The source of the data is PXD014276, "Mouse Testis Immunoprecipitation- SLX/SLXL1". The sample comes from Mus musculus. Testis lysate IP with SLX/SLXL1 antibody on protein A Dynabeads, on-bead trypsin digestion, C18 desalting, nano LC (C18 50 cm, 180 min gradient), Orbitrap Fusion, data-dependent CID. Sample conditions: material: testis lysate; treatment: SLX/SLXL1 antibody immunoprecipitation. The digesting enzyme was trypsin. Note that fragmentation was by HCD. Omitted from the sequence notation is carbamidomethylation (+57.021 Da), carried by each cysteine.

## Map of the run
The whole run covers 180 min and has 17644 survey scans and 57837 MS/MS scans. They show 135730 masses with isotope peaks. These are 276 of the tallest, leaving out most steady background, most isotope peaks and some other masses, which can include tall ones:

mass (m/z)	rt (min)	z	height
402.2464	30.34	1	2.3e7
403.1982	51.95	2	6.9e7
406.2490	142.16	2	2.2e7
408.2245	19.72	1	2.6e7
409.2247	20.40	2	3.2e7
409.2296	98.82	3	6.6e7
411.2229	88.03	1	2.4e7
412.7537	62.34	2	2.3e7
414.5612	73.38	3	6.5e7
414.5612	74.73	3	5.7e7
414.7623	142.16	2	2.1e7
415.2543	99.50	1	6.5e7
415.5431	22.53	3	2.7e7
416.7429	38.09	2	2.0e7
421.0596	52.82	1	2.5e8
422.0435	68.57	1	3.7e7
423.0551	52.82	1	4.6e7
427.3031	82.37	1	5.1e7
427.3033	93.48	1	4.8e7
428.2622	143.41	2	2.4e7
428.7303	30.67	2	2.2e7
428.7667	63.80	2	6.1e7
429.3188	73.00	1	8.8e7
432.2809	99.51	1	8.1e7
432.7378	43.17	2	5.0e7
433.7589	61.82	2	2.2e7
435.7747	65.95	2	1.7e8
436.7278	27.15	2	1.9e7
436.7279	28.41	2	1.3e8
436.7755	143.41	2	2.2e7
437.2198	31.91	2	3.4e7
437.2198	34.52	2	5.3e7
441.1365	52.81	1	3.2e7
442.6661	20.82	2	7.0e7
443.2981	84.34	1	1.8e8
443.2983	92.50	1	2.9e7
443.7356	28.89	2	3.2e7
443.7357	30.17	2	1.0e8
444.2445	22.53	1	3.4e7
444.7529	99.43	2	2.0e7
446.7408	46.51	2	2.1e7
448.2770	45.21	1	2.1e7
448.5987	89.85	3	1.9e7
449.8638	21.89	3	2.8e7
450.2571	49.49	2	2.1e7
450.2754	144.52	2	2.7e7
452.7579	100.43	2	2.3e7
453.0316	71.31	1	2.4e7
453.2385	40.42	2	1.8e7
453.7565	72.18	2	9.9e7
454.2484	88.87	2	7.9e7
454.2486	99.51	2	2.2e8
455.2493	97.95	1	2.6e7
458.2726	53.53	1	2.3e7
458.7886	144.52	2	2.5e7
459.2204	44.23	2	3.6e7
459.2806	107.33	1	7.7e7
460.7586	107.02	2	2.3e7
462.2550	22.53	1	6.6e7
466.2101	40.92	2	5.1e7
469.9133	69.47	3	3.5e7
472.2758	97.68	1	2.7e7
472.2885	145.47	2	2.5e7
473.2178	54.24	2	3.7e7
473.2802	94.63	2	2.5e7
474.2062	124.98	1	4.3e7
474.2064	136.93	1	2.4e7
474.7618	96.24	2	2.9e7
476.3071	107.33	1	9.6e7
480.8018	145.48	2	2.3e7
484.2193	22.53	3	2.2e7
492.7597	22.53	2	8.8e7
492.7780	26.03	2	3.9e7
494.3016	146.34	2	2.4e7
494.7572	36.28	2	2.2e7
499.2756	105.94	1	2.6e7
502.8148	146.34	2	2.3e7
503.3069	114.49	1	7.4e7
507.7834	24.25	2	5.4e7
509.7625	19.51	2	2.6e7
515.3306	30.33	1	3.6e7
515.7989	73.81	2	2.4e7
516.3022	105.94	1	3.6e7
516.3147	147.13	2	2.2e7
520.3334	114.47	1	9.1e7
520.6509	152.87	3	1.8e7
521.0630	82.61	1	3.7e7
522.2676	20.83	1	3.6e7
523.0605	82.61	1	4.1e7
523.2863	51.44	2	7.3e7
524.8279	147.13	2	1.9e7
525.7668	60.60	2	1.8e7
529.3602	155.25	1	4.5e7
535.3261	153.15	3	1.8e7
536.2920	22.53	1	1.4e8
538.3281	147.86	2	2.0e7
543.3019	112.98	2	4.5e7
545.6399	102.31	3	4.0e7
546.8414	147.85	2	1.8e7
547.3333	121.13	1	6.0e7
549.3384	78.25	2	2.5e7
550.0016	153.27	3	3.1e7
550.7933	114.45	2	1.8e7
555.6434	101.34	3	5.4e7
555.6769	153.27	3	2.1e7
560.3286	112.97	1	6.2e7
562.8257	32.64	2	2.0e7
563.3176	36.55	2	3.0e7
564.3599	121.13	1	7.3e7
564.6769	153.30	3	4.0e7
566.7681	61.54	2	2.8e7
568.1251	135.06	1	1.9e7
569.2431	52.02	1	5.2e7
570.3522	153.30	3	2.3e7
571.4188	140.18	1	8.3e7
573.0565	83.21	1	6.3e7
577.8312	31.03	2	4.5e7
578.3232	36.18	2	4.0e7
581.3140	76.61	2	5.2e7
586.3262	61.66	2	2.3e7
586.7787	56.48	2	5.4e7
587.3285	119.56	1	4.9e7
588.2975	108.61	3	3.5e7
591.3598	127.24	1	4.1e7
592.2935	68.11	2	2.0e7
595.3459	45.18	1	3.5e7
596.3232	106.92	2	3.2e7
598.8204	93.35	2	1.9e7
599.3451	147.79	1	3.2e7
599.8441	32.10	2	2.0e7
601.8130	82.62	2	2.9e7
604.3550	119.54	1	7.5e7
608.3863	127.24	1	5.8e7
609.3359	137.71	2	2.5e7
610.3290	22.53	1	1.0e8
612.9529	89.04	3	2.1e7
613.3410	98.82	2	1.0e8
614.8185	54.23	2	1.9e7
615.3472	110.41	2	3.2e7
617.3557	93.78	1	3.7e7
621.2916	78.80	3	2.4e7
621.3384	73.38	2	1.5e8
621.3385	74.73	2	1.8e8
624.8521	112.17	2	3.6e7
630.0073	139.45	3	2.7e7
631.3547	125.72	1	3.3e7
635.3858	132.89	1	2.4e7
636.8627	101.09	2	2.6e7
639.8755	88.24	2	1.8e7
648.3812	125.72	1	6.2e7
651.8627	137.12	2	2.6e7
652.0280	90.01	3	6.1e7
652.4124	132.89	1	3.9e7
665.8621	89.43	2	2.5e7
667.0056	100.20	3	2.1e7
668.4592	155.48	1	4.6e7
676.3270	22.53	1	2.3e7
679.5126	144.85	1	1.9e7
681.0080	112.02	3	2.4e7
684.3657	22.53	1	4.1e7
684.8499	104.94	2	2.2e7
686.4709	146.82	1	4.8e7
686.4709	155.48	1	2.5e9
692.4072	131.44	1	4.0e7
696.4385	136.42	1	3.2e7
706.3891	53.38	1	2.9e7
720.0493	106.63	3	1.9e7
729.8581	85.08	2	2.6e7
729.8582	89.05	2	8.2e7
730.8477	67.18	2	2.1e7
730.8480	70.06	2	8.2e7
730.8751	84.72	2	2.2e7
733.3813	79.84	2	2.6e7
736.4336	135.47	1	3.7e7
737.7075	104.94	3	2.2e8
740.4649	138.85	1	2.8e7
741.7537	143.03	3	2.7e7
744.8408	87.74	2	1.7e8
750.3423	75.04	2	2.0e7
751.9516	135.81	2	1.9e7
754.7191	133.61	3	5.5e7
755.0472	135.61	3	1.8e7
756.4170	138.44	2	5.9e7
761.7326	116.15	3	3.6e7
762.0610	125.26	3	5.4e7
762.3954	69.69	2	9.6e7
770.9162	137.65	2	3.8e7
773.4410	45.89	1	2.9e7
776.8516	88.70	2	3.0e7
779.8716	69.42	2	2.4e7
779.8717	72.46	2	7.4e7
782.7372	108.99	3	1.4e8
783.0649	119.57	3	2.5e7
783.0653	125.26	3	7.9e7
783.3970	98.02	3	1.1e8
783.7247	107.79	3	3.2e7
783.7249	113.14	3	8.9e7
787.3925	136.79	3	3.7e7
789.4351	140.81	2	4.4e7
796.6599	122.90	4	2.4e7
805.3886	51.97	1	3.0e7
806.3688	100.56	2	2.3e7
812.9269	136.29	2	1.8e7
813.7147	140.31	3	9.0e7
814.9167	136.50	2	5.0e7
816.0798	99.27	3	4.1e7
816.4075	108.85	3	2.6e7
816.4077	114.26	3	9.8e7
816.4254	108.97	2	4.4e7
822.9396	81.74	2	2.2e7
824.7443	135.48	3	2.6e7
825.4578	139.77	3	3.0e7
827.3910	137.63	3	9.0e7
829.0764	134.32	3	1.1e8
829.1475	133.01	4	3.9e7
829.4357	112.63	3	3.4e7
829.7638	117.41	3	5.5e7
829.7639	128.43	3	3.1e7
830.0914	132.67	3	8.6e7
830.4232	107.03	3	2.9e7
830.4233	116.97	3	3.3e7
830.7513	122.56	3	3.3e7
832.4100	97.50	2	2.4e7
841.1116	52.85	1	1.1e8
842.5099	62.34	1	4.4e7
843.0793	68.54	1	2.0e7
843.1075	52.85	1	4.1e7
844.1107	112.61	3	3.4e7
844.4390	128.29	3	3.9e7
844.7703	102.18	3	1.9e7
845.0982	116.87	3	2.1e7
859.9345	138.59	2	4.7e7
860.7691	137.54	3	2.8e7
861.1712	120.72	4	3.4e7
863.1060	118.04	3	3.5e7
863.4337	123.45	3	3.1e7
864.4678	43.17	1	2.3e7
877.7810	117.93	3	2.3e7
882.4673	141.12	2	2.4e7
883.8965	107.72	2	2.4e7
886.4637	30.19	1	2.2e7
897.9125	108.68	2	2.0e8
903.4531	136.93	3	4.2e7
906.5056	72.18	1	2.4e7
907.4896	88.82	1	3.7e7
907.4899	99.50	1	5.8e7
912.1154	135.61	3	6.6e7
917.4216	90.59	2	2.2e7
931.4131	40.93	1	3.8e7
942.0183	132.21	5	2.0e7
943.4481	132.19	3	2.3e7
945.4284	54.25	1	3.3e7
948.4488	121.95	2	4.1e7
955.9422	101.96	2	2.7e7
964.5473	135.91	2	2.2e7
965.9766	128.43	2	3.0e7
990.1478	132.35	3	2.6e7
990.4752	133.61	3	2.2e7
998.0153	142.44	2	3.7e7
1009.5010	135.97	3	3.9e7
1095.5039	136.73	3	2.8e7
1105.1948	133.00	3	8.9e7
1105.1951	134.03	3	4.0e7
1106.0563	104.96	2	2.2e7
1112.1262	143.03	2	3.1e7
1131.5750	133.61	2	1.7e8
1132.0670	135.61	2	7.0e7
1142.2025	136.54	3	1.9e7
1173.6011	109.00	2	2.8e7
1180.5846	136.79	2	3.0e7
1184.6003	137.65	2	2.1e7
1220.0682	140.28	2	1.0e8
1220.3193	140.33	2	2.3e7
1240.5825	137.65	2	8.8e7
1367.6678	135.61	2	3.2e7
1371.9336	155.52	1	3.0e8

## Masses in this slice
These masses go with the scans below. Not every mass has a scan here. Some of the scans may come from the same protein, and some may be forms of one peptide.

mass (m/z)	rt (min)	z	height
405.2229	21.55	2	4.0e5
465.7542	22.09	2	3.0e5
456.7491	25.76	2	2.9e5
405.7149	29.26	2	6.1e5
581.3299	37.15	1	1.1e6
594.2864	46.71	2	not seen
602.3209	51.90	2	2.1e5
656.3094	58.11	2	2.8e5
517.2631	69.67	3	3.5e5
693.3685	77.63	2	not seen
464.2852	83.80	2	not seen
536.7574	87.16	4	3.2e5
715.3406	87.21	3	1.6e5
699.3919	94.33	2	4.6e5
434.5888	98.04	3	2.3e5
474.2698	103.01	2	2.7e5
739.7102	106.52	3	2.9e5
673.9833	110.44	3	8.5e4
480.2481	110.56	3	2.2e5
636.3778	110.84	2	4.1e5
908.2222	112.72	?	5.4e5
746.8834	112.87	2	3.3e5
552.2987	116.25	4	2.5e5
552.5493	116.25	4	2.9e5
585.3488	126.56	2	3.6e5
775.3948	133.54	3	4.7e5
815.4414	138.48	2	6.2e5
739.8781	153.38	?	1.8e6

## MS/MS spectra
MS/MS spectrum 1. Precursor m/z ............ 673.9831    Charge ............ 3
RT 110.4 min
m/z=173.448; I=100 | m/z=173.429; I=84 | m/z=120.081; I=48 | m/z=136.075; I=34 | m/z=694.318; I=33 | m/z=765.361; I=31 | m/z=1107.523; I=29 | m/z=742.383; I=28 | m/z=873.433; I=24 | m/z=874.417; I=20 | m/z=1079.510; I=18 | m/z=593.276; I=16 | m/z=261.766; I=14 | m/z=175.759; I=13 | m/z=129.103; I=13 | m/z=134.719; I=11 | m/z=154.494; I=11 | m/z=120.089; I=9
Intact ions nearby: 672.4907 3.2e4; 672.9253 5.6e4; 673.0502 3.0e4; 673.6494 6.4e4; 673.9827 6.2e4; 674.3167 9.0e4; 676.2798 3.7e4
Labelled peaks: y5 593.276 | y6 +T 694.318 | y7 +A 765.361 | b6 742.383 | b9 +MYA 1107.523 | imm. F 120.081 | imm. Y 136.075
Candidate peptides:
1) VLRDEEMYAFATAEMSR picked at isotope +1	probable, 90%

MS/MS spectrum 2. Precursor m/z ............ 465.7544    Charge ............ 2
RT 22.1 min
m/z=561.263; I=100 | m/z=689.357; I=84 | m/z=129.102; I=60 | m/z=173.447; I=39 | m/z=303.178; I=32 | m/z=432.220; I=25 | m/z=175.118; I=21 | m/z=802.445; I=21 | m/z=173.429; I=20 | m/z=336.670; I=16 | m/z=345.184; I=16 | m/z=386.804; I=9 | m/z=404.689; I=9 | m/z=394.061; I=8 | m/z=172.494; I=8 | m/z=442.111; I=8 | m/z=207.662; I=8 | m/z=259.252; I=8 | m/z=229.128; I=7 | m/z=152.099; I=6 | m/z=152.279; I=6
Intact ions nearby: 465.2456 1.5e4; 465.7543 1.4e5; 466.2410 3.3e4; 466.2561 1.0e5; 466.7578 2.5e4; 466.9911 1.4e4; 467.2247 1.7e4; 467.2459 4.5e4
Labelled peaks: y1 +R 175.118 | y2 +Q 303.178 | y3 +E 432.220 | y4 +E 561.263 | y5 +K 689.357 | y5^2 345.184 | y6 +L 802.445 | y5-17^2 336.670
Candidate peptides:
1) GALKEEQR	probable, 90%

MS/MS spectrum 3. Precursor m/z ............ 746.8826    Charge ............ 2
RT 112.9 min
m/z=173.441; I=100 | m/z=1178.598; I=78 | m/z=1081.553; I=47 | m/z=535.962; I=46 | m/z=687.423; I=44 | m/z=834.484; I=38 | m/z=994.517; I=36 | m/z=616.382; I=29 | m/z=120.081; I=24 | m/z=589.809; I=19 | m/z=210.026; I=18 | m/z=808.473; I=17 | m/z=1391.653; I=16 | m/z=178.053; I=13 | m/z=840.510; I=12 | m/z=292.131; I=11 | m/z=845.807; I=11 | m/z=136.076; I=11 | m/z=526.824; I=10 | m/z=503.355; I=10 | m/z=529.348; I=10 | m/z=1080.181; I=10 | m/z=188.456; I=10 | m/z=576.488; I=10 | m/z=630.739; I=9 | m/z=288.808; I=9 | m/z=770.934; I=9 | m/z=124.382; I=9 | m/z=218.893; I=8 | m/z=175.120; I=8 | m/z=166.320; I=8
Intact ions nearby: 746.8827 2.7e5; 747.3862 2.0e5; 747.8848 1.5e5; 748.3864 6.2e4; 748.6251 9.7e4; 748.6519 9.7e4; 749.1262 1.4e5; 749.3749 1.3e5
Labelled peaks: y1 +R 175.120 | y5 529.348 | y6 +S 616.382 | y7 +A 687.423 | y8 +F 834.484 | y9 +C 994.517 | y10 +S 1081.553 | y11 +P 1178.598 | y11^2 589.809 | imm. F 120.081
Candidate peptides:
1) LSNPSCFASLAGLR	secure, 99%

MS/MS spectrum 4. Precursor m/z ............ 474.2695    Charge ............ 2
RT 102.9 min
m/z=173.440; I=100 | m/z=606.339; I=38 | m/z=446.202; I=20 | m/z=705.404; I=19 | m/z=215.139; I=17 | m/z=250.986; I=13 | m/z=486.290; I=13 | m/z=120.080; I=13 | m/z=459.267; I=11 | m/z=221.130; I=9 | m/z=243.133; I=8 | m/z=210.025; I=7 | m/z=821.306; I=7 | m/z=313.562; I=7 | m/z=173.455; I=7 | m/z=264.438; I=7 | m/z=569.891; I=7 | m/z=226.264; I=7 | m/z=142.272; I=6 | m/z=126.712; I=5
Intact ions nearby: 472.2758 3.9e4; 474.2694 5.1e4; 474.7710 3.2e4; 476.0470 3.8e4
Labelled peaks: y4 459.267 | y5 +F 606.339 | y6 +V 705.404 | b2 +EL 243.133 | a2 215.139 | imm. F 120.080
Candidate peptides:
1) ELVFNLGR	probable, 90%

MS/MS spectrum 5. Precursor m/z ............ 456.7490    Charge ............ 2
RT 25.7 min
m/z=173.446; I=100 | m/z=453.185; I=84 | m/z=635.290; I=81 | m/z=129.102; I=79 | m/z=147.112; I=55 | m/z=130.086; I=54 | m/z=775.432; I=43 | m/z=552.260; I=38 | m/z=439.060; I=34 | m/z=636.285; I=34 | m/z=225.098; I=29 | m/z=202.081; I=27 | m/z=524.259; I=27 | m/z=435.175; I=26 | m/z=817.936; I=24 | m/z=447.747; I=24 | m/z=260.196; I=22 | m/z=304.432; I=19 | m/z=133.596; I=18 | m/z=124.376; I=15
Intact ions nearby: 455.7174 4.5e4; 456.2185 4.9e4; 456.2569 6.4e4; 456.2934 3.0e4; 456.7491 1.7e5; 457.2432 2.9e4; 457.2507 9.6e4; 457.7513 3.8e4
Labelled peaks: y1 +K 147.112 | y2 +I 260.196 | y7 775.432 | b2 +HS 225.098 | b4 +NN 453.185 | b5 +V 552.260 | y1-18 129.102 | y1-17 130.086 | b4-18 435.175 | b6-18 635.290 | a5 524.259 | p-18^2 447.747 | int(SN) 202.081
Candidate peptides:
1) HSNNVTIK	secure, 99%

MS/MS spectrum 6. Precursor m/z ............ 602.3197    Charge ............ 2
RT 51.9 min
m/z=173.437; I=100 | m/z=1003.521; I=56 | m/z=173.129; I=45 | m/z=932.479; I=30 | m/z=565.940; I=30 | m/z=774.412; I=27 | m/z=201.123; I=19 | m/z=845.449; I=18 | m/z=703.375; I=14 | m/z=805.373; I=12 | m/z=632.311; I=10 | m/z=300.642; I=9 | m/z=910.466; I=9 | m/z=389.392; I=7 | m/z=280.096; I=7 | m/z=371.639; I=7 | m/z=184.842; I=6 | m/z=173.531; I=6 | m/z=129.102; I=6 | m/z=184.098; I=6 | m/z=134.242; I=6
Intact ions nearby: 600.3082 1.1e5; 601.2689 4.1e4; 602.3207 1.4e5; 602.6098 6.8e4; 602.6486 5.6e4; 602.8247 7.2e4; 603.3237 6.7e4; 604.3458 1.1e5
Labelled peaks: y6 703.375 | y7 +A 774.412 | y8 +A 845.449 | y9 +S 932.479 | y10 +A 1003.521 | b2 +TV 201.123 | a2 173.129
Candidate peptides:
1) TVASAATANEIR	probable, 90%

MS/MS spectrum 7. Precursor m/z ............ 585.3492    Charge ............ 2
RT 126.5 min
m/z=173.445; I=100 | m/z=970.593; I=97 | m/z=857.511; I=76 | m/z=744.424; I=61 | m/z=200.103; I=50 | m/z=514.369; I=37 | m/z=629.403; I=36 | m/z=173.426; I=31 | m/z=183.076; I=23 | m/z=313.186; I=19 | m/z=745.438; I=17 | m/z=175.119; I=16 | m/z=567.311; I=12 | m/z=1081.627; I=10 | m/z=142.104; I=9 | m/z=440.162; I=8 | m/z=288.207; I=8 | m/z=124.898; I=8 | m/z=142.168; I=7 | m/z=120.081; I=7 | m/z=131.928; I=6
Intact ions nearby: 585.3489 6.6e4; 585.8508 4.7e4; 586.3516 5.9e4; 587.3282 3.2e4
Labelled peaks: y1 +R 175.119 | y2 +I 288.207 | y4 +IL 514.369 | y5 +D 629.403 | y6 +D 744.424 | y7 +L 857.511 | y8 +L 970.593 | b2 +AQ 200.103 | b3 +L 313.186 | y9-17 1081.627 | b2-17 183.076
Candidate peptides:
1) AQLLDDILIR	secure, 99%

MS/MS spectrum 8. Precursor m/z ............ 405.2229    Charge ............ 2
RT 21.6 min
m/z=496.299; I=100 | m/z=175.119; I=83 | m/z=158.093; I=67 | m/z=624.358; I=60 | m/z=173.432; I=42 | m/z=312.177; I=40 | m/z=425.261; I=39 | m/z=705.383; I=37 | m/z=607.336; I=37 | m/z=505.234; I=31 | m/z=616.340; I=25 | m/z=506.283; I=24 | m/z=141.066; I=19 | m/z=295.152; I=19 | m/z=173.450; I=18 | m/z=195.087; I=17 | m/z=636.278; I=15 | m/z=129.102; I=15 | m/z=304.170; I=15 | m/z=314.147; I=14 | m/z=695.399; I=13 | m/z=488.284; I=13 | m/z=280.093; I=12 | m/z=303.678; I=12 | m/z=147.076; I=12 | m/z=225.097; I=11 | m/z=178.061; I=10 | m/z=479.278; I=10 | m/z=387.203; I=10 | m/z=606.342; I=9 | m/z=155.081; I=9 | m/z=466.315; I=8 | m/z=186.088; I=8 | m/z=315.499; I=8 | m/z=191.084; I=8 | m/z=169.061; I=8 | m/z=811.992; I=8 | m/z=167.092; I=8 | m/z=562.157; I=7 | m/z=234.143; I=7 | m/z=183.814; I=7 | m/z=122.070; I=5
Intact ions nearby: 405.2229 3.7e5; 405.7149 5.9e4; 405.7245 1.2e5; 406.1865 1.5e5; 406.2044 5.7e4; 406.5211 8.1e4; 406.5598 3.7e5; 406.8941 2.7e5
Labelled peaks: y1 +R 175.119 | y2 +H 312.177 | y3 +L 425.261 | y4 +A 496.299 | y5 +Q 624.358 | y6 +A 695.399 | b2 +NA 186.088 | b3 +Q 314.147 | y2-17 295.152 | y4-17 479.278 | y5-17 607.336 | y5-17^2 304.170 | b2-17 169.061 | a2 158.093
Candidate peptides:
1) NAQALHR	secure, 99%

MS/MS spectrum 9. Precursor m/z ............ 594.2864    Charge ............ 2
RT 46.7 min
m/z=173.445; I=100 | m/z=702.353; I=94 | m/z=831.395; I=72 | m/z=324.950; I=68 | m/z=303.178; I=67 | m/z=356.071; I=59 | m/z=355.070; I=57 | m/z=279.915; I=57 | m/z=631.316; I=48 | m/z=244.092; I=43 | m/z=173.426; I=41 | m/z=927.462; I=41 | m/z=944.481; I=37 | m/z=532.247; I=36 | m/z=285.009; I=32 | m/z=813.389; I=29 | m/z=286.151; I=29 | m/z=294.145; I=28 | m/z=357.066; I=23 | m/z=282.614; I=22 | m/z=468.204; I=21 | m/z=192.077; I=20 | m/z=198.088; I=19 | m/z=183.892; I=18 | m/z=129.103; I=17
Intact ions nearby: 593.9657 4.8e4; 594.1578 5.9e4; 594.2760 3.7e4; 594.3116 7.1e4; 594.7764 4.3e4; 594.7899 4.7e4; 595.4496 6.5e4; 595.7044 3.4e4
Labelled peaks: y2 +QR 303.178 | y4 +ND 532.247 | y5 +V 631.316 | y6 +A 702.353 | y7 +E 831.395 | y8 +L 944.481 | b2 +EN 244.092 | y2-17 286.151 | y7-18 813.389 | y8-17 927.462 | b4-18 468.204
Candidate peptides:
1) ENLEAVNDQR	secure, 99%

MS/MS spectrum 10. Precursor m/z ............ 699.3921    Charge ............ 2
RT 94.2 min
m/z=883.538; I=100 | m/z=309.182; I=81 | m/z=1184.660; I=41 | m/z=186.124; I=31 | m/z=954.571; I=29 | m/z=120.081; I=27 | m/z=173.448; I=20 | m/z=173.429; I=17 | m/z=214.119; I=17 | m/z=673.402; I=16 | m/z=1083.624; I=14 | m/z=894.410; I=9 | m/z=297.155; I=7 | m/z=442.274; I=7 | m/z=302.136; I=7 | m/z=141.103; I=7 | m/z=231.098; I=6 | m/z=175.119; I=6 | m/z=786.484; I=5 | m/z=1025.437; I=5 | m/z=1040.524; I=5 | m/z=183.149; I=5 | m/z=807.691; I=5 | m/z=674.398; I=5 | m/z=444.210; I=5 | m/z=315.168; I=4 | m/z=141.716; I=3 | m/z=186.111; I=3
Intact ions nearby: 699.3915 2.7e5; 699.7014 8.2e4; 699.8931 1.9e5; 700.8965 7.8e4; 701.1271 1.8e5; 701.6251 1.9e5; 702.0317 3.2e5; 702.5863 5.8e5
Labelled peaks: y1 +R 175.119 | y6 673.402 | y7 +L 786.484 | y8 +P 883.538 | y8^2 442.274 | y9 +A 954.571 | y10 +E 1083.624 | y11 +T 1184.660 | b2 +NV 214.119 | b3 +T 315.168 | b4 +E 444.210 | b3-18 297.155 | a2 186.124 | int(TE) 231.098 | int(TEA) 302.136
Candidate peptides:
1) NVTEAPLGTVLQR	secure, 99%

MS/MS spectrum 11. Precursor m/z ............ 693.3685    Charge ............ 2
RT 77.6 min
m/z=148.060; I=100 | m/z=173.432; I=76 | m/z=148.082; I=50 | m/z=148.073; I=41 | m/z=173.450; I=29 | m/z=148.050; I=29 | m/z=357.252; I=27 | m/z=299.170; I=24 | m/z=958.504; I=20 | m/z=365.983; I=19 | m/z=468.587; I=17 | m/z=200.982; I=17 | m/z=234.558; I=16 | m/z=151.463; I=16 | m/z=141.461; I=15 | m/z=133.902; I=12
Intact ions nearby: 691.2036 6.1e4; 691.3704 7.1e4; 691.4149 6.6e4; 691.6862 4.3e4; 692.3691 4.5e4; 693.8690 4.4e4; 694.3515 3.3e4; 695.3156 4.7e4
Labelled peaks: y3 +PLK 357.252 | y9 958.504 | b3 +NLA 299.170
Candidate peptides:
1) NLAELQGSSEPLK	uncertain, 40%
2) something unlisted	uncertain, 60%

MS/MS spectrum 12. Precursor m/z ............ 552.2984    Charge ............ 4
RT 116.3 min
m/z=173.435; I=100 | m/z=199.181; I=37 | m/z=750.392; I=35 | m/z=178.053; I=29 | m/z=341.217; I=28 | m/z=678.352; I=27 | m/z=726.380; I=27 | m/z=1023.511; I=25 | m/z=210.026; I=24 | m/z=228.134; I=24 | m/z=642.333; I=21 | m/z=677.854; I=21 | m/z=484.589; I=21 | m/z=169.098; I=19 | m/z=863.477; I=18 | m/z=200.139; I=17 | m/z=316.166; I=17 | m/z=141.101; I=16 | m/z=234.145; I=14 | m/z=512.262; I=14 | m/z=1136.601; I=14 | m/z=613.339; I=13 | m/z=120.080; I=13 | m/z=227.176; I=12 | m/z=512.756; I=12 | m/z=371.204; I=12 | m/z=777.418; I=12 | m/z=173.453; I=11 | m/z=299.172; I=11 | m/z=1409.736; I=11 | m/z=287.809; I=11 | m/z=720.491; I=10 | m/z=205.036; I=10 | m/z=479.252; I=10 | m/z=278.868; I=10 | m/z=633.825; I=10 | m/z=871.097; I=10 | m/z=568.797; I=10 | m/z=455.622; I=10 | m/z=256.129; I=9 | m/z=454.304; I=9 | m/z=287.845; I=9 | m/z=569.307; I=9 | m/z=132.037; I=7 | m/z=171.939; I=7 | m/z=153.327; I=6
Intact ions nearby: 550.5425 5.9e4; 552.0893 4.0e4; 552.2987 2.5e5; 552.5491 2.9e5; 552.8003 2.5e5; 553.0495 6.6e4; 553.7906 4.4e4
Labelled peaks: y2 +SK 234.145 | y3 +H 371.204 | y5 +EL 613.339 | y6 +H 750.392 | y7 +L 863.477 | y8 +C 1023.511 | y8^2 512.262 | y9 +L 1136.601 | y9^2 568.797 | y10^2 +F 642.333 | y11^2 +A 677.854 | y12^2 +P 726.380 | y12^3 484.589 | b2 +LI 227.176 | b3 +N 341.217 | b4 +L 454.304 | y10-17^2 633.825 | a2 199.181 | int(PA-28) 141.101 | int(PA) 169.098 | int(IN-28) 200.139 | int(IN) 228.134 | int(NLA) 299.172 | int(PAF) 316.166 | imm. F 120.080 | y11^2 M+1 678.352
Candidate peptides:
1) LINLAETPAFLCLHELHSK	secure, 99%

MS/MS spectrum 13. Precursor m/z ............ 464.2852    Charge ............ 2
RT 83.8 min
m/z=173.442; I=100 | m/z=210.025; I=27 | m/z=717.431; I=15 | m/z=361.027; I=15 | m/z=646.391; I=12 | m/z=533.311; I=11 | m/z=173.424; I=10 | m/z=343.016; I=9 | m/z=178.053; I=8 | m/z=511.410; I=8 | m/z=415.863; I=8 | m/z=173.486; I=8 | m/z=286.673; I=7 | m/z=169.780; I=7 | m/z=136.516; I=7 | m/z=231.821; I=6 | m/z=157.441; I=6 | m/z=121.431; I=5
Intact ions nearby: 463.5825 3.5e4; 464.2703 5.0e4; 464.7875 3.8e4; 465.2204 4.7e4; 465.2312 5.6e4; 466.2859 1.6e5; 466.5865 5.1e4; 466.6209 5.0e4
Labelled peaks: y5 533.311 | y6 +L 646.391 | y7 +A 717.431
Candidate peptides:
1) IPALASLSR	probable, 90%

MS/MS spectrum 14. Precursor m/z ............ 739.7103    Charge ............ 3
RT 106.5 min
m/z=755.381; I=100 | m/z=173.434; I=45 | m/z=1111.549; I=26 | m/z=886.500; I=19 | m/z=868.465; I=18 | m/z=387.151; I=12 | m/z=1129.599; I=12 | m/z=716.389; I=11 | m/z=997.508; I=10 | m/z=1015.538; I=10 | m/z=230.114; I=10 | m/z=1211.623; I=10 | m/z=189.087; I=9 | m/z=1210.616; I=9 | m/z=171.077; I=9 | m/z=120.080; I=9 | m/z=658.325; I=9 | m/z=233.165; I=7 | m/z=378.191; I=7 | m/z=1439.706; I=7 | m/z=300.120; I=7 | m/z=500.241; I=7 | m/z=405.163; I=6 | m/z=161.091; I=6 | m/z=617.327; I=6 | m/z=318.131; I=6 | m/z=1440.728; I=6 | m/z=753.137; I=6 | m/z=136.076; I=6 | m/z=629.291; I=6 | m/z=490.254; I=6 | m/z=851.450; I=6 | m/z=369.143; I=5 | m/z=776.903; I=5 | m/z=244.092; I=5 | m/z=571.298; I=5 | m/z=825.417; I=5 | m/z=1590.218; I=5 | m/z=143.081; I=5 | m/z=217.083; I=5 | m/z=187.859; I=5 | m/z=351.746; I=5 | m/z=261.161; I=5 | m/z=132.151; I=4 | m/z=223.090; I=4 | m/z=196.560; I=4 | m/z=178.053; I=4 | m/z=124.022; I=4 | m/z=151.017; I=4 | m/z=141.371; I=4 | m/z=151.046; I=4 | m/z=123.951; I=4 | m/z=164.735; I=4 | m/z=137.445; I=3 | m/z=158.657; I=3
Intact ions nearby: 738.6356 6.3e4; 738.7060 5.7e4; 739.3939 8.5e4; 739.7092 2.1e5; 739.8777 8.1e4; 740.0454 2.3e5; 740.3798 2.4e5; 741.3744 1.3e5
Labelled peaks: y5 571.298 | y6 +S 658.325 | y7 +P 755.381 | y7^2 378.191 | y8 +L 868.465 | y9 +E 997.508 | y10 +N 1111.549 | y11 +V 1210.616 | y13 +TQ 1439.706 | y14^2 +L 776.903 | b2 +ST 189.087 | b3 +E 318.131 | b4 +S 405.163 | y8-17 851.450 | y9-18^2 490.254 | b2-18 171.077 | b3-18 300.120 | b4-18 387.151 | b5-18 500.241 | a2 161.091 | int(ES) 217.083 | int(TQ) 230.114 | int(IF-28) 233.165 | int(NE) 244.092 | int(IF) 261.161 | imm. F 120.080 | y11 M+1 1211.623
Candidate peptides:
1) STESIFLTQVNELPSSTAHR	secure, 99%

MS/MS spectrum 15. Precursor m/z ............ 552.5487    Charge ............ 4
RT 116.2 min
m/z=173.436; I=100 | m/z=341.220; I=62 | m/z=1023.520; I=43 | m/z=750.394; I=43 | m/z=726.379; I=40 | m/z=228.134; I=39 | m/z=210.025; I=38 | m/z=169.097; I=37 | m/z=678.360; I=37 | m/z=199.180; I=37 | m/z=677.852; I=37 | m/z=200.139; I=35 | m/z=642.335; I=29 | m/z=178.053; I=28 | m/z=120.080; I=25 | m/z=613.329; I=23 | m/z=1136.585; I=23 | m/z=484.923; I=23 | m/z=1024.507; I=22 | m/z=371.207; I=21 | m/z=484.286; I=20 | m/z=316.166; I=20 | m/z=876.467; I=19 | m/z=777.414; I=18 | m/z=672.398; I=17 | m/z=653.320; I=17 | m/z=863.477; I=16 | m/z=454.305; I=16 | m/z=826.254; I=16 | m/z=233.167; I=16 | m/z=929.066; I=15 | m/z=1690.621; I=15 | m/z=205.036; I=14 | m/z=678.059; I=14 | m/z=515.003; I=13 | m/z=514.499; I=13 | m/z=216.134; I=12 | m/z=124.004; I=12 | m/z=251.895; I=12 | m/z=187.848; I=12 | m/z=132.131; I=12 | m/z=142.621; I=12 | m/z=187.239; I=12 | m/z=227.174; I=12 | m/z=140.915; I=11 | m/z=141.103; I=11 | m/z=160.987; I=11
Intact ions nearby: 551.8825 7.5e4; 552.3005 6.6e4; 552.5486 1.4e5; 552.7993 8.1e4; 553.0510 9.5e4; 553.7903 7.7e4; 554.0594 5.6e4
Labelled peaks: y3 +HSK 371.207 | y4 +L 484.286 | y5 +E 613.329 | y6 +H 750.394 | y7 +L 863.477 | y8 +C 1023.520 | y9 +L 1136.585 | y10^2 +F 642.335 | y11^2 +A 677.852 | y12^2 +P 726.379 | b2 +LI 227.174 | b3 +N 341.220 | b4 +L 454.305 | y2-18 216.134 | a2 199.180 | int(PA-28) 141.103 | int(PA) 169.097 | int(IN-28) 200.139 | int(IN) 228.134 | int(PAF) 316.166 | imm. F 120.080 | y11^2 M+1 678.360
Candidate peptides:
1) LINLAETPAFLCLHELHSK picked at isotope +1	secure, 99%

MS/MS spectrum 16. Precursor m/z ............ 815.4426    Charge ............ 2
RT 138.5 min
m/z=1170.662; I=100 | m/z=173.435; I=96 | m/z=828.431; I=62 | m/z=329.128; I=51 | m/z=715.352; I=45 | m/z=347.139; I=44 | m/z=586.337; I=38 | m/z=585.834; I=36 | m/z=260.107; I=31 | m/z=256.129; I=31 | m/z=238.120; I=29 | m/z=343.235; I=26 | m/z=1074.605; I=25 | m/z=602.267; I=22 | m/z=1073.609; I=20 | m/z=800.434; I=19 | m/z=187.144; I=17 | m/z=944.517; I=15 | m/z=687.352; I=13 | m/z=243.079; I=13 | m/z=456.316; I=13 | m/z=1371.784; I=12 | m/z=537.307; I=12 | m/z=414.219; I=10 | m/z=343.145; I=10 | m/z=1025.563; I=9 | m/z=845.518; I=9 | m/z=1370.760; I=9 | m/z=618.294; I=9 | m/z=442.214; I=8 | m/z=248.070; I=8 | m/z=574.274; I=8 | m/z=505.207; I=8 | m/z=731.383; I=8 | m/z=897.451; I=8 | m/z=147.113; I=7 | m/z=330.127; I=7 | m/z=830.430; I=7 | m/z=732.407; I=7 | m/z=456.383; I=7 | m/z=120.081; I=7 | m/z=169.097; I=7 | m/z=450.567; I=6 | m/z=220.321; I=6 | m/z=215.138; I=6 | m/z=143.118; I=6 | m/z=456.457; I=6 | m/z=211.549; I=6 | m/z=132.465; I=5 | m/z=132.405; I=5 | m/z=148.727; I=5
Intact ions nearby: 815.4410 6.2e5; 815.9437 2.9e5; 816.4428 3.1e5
Labelled peaks: y1 +K 147.113 | y3 +PV 343.235 | y4 +L 456.316 | y7 +FEI 845.518 | y9 +PM 1073.609 | y9^2 537.307 | y10 +P 1170.662 | y10^2 585.834 | b2 +VC 260.107 | b3 +S 347.139 | b3-18 329.128 | b4-18 442.214 | int(PPMFE) 602.267 | int(PMFEI) 618.294 | int(PPMFEI) 715.352 | int(PMFEIL) 731.383 | imm. F 120.081 | y10^2 M+1 586.337 | y9 M+1 1074.605
Candidate peptides:
1) VCSLPPMFEILPVK	secure, 99%

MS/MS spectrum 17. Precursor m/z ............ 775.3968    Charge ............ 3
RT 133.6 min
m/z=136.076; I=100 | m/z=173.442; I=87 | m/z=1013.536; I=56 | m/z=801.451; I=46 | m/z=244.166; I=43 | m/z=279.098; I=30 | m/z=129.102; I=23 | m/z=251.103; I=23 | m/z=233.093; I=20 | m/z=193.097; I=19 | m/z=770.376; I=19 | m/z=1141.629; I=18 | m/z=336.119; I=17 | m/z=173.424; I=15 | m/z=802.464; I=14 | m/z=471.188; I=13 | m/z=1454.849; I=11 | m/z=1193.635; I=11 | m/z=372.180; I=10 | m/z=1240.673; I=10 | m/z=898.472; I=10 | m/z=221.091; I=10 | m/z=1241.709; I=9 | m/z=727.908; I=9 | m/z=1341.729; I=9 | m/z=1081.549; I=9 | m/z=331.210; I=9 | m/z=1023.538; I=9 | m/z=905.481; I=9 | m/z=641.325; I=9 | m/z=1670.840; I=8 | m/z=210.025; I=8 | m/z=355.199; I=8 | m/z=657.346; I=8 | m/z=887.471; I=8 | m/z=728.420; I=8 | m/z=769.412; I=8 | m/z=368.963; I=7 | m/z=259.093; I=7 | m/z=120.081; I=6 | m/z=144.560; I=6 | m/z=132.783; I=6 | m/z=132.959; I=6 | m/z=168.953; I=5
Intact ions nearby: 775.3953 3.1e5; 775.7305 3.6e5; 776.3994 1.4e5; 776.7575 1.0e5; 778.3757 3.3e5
Labelled peaks: y2 +PK 244.166 | y7 801.451 | y9 +PD 1013.536 | y10 +K 1141.629 | y11 +V 1240.673 | y12 +T 1341.729 | y13 +L 1454.849 | y13^2 727.908 | y18^2 1023.538 | b2 +YD 279.098 | b3 +G 336.119 | y1-18 129.102 | y3-18 355.199 | y8-18 898.472 | a2 251.103 | int(GY-28) 193.097 | int(GY) 221.091 | int(EE) 259.093 | int(EEL) 372.180 | int(PDPAFL) 641.325 | imm. F 120.081 | imm. Y 136.076
Candidate peptides:
1) YDGYEELLTVKPDPAFLEPK	probable, 90%

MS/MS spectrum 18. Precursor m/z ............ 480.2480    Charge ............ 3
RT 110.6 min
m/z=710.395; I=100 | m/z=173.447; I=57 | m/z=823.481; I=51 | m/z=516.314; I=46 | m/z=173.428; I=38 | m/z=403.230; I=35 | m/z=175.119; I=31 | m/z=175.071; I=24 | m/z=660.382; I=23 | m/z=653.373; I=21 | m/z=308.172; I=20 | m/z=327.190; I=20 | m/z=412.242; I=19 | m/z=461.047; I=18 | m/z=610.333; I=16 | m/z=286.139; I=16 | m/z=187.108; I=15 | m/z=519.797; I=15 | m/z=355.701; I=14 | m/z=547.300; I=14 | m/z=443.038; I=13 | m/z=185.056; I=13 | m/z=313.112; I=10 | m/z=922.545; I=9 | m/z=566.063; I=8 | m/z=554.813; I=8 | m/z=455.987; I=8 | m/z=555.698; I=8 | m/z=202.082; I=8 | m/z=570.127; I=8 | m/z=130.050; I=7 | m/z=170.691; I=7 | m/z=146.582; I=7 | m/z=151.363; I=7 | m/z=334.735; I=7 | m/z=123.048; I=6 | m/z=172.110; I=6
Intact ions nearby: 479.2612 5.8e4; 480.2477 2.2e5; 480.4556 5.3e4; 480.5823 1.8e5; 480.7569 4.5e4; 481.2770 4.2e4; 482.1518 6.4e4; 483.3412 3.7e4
Labelled peaks: y1 +R 175.119 | y3 +LD 403.230 | y4 +I 516.314 | y5 +H 653.373 | y5^2 327.190 | y6 +G 710.395 | y6^2 355.701 | y7 +L 823.481 | y7^2 412.242 | y8 +V 922.545 | y10^2 +AD 554.813 | b2-18 185.056 | b3-18 313.112 | a2 175.071 | int(ADV) 286.139 | int(LGH) 308.172
Candidate peptides:
1) DSQADVLGHILDR	secure, 99%

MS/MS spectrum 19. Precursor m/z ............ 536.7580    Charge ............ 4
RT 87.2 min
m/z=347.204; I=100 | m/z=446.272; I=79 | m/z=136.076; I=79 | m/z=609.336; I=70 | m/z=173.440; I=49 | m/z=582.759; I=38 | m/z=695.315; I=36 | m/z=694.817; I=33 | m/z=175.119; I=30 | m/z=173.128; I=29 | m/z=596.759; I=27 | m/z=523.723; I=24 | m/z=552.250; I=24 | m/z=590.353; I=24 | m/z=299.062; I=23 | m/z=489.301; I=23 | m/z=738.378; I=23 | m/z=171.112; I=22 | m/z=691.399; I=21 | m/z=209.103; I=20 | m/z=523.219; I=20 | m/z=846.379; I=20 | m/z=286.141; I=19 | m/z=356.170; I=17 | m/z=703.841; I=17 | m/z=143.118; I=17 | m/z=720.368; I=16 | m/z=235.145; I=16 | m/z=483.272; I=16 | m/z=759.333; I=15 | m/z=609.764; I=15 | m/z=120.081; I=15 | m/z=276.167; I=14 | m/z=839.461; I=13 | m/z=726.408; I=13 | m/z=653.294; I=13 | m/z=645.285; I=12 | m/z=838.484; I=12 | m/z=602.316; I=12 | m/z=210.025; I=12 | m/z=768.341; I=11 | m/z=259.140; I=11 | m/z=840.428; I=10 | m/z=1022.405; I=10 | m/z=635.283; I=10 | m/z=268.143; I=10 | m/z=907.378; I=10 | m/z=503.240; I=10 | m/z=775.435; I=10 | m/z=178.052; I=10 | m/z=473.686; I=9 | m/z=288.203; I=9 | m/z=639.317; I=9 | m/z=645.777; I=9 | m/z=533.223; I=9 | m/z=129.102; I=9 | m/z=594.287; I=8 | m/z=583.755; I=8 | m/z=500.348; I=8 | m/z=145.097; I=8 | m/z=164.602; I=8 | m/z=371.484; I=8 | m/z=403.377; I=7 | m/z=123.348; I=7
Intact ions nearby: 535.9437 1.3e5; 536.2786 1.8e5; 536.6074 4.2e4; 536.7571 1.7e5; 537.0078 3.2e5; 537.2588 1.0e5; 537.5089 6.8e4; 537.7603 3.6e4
Labelled peaks: y1 +R 175.119 | y2 +T 276.167 | y3 +A 347.204 | y4 +V 446.272 | y5 +Y 609.336 | y6 +E 738.378 | b2 +VA 171.112 | b3 +D 286.141 | b6 +PDH 635.283 | b10^2 523.219 | b11^2 +F 596.759 | b12^2 +L 653.294 | b14^2 +TE 768.341 | y2-17 259.140 | y6-18 720.368 | b13-18^2 694.817 | b14-18^2 759.333 | a2 143.118 | imm. F 120.081 | imm. Y 136.076 | b10^2 M+1 523.723 | b13-18^2 M+1 695.315
Candidate peptides:
1) VADPDHDHTGFLTEYVATR	secure, 99%

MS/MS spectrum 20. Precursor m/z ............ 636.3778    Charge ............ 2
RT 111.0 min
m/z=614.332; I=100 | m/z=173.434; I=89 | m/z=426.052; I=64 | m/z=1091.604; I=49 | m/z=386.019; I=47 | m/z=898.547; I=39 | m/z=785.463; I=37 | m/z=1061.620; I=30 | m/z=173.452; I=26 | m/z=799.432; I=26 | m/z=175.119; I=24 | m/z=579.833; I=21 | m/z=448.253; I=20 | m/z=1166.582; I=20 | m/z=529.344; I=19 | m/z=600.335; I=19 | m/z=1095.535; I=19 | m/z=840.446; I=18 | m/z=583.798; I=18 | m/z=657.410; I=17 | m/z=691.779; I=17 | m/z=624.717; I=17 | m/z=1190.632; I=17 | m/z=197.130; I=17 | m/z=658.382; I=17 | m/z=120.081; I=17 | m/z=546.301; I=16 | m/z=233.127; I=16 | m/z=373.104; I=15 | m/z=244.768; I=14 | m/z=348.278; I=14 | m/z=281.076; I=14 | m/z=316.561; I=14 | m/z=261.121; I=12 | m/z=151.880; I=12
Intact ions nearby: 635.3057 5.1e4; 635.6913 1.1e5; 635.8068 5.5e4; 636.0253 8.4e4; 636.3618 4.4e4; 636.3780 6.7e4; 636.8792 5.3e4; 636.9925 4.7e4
Labelled peaks: y1 +R 175.119 | y4 +IQL 529.344 | y5 +Q 657.410 | y6 +Q 785.463 | y7 +L 898.547 | y8 +Y 1061.620 | y9^2 +P 579.833
Candidate peptides:
1) IPYLQQIQLR	secure, 99%

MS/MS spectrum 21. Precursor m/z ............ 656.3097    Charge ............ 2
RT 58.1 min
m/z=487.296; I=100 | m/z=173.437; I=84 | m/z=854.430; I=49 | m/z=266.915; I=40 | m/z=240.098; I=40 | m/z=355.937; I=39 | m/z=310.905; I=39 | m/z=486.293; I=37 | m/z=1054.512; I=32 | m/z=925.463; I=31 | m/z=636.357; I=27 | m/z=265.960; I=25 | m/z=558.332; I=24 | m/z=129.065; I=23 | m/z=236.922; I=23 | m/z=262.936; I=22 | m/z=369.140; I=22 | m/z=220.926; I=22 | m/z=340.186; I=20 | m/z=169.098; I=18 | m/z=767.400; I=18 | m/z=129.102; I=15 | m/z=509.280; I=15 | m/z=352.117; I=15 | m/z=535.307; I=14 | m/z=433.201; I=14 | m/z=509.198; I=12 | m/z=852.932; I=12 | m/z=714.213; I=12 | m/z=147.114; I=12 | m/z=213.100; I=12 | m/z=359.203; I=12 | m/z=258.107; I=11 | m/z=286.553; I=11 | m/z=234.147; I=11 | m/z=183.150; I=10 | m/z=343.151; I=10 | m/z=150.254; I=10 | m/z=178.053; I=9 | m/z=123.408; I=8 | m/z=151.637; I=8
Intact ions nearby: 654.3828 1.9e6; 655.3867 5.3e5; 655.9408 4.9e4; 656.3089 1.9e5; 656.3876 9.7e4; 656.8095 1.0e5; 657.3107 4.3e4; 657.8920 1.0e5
Labelled peaks: y1 +K 147.114 | y2 +S 234.147 | y5 +SLT 535.307 | y6 +T 636.357 | y7 +M 767.400 | y8 +S 854.430 | y9 +A 925.463 | y10 +E 1054.512 | b2 +EQ 258.107 | y1-18 129.102 | b2-18 240.098 | b3-18 369.140
Candidate peptides:
1) EQEASMTSLTSK	secure, 99%

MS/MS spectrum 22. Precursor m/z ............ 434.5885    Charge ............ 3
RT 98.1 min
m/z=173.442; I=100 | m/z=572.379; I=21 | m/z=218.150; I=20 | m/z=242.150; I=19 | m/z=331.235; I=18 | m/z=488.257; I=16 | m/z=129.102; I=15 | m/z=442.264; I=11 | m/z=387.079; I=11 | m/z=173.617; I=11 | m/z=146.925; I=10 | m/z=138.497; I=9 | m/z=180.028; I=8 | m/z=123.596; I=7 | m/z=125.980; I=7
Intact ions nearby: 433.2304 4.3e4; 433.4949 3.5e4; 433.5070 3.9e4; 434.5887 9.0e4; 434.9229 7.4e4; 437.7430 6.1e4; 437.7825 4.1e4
Labelled peaks: y2 +AK 218.150 | y3 +I 331.235 | y5 +LQ 572.379 | b4 488.257 | y1-18 129.102 | y4-17 442.264
Candidate peptides:
1) KLDMLELQIAK	probable, 90%

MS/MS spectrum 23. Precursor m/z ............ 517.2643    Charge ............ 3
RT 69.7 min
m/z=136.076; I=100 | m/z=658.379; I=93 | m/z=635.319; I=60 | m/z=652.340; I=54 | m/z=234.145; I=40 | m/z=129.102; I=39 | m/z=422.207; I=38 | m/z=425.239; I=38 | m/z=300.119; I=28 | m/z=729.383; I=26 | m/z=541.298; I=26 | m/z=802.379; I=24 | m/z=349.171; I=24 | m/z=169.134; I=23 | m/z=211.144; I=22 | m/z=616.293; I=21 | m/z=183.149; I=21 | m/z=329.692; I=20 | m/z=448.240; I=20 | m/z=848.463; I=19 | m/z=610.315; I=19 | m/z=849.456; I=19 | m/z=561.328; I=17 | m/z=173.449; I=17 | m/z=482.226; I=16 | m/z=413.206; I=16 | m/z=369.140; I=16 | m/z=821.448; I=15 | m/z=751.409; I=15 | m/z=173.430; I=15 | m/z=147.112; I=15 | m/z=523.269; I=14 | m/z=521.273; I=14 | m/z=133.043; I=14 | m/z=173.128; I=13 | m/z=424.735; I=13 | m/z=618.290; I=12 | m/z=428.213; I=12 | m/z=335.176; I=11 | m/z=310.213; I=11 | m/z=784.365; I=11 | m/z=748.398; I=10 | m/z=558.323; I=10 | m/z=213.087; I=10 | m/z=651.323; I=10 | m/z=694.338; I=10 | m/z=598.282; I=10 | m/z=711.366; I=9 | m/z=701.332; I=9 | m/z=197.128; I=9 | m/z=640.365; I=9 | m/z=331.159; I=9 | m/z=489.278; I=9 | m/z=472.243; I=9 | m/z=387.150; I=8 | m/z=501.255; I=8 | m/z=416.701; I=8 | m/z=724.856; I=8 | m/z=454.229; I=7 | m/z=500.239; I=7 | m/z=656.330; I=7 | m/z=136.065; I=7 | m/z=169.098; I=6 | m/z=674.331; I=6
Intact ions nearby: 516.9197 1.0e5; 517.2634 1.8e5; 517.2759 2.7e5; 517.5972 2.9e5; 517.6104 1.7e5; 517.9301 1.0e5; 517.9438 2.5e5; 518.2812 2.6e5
Labelled peaks: y1 +K 147.112 | y3 +GM 335.176 | y4 +S 422.207 | y5 +V 521.273 | y6 +N 635.319 | y7 +I 748.398 | y8 +T 849.456 | b4 428.213 | b5 +L 541.298 | b6 +C 701.332 | b7 +T 802.379 | y1-18 129.102 | y6-17 618.290 | b7-18 784.365 | int(PSD) 300.119 | int(PSDL) 413.206 | imm. C(cam) 133.043
Candidate peptides:
1) KPSDLCTINVSGMK	secure, 99%

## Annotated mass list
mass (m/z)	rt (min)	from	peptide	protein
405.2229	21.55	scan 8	NAQALHR	Xrra1
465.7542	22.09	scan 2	GALKEEQR	-
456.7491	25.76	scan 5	HSNNVTIK	Ccdc146
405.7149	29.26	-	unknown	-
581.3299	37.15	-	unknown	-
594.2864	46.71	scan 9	ENLEAVNDQR	Xrra1
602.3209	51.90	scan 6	TVASAATANEIR	Reps1
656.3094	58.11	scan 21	EQEASMTSLTSK	Xrra1
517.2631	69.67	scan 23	KPSDLCTINVSGMK	Xrra1
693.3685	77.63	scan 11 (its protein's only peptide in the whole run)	NLAELQGSSEPLK (only a guess)	Cfap54, if the peptide is right (rests on one peptide)
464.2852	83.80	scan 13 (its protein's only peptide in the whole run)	IPALASLSR	Znhit2 (rests on one peptide)
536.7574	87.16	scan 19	VADPDHDHTGFLTEYVATR	Mapk1
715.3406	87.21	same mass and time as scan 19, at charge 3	VADPDHDHTGFLTEYVATR	Mapk1
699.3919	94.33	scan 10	NVTEAPLGTVLQR	Xrra1
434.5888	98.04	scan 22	KLDMLELQIAK	Ccdc146
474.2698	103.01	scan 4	ELVFNLGR	Ccdc146
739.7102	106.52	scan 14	STESIFLTQVNELPSSTAHR	Xrra1
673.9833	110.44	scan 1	VLRDEEMYAFATAEMSR picked at isotope +1	Ccdc146
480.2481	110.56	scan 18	DSQADVLGHILDR	Xrra1
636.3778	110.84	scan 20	IPYLQQIQLR	Xrra1
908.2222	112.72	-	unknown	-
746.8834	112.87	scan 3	LSNPSCFASLAGLR	Xrra1
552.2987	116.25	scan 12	LINLAETPAFLCLHELHSK	Ccdc146
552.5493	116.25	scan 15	LINLAETPAFLCLHELHSK picked at isotope +1	Ccdc146
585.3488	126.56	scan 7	AQLLDDILIR	Xrra1
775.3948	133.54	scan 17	YDGYEELLTVKPDPAFLEPK	Xrra1
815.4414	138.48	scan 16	VCSLPPMFEILPVK	Xrra1
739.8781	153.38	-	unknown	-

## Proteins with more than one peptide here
- Scans 1, 4, 5, 12, 15 and 22: 5 peptides of Coiled-coil domain-containing protein 146 (Ccdc146, E9Q9F7). These scans cover residues 60-78, 475-482, 596-603, 778-788 and 894-910 of its 977 residues.
- Scans 3, 7, 8, 9, 10, 14, 16, 17, 18, 20, 21 and 23: 12 peptides of X-ray radiation resistance-associated protein 1 (Xrra1, Q3U3V8). These scans cover residues 75-87, 98-111, 215-226, 245-258, 273-282, 345-358, 553-582, 607-626, 631-637, 679-688 and 694-706 of its 786 residues.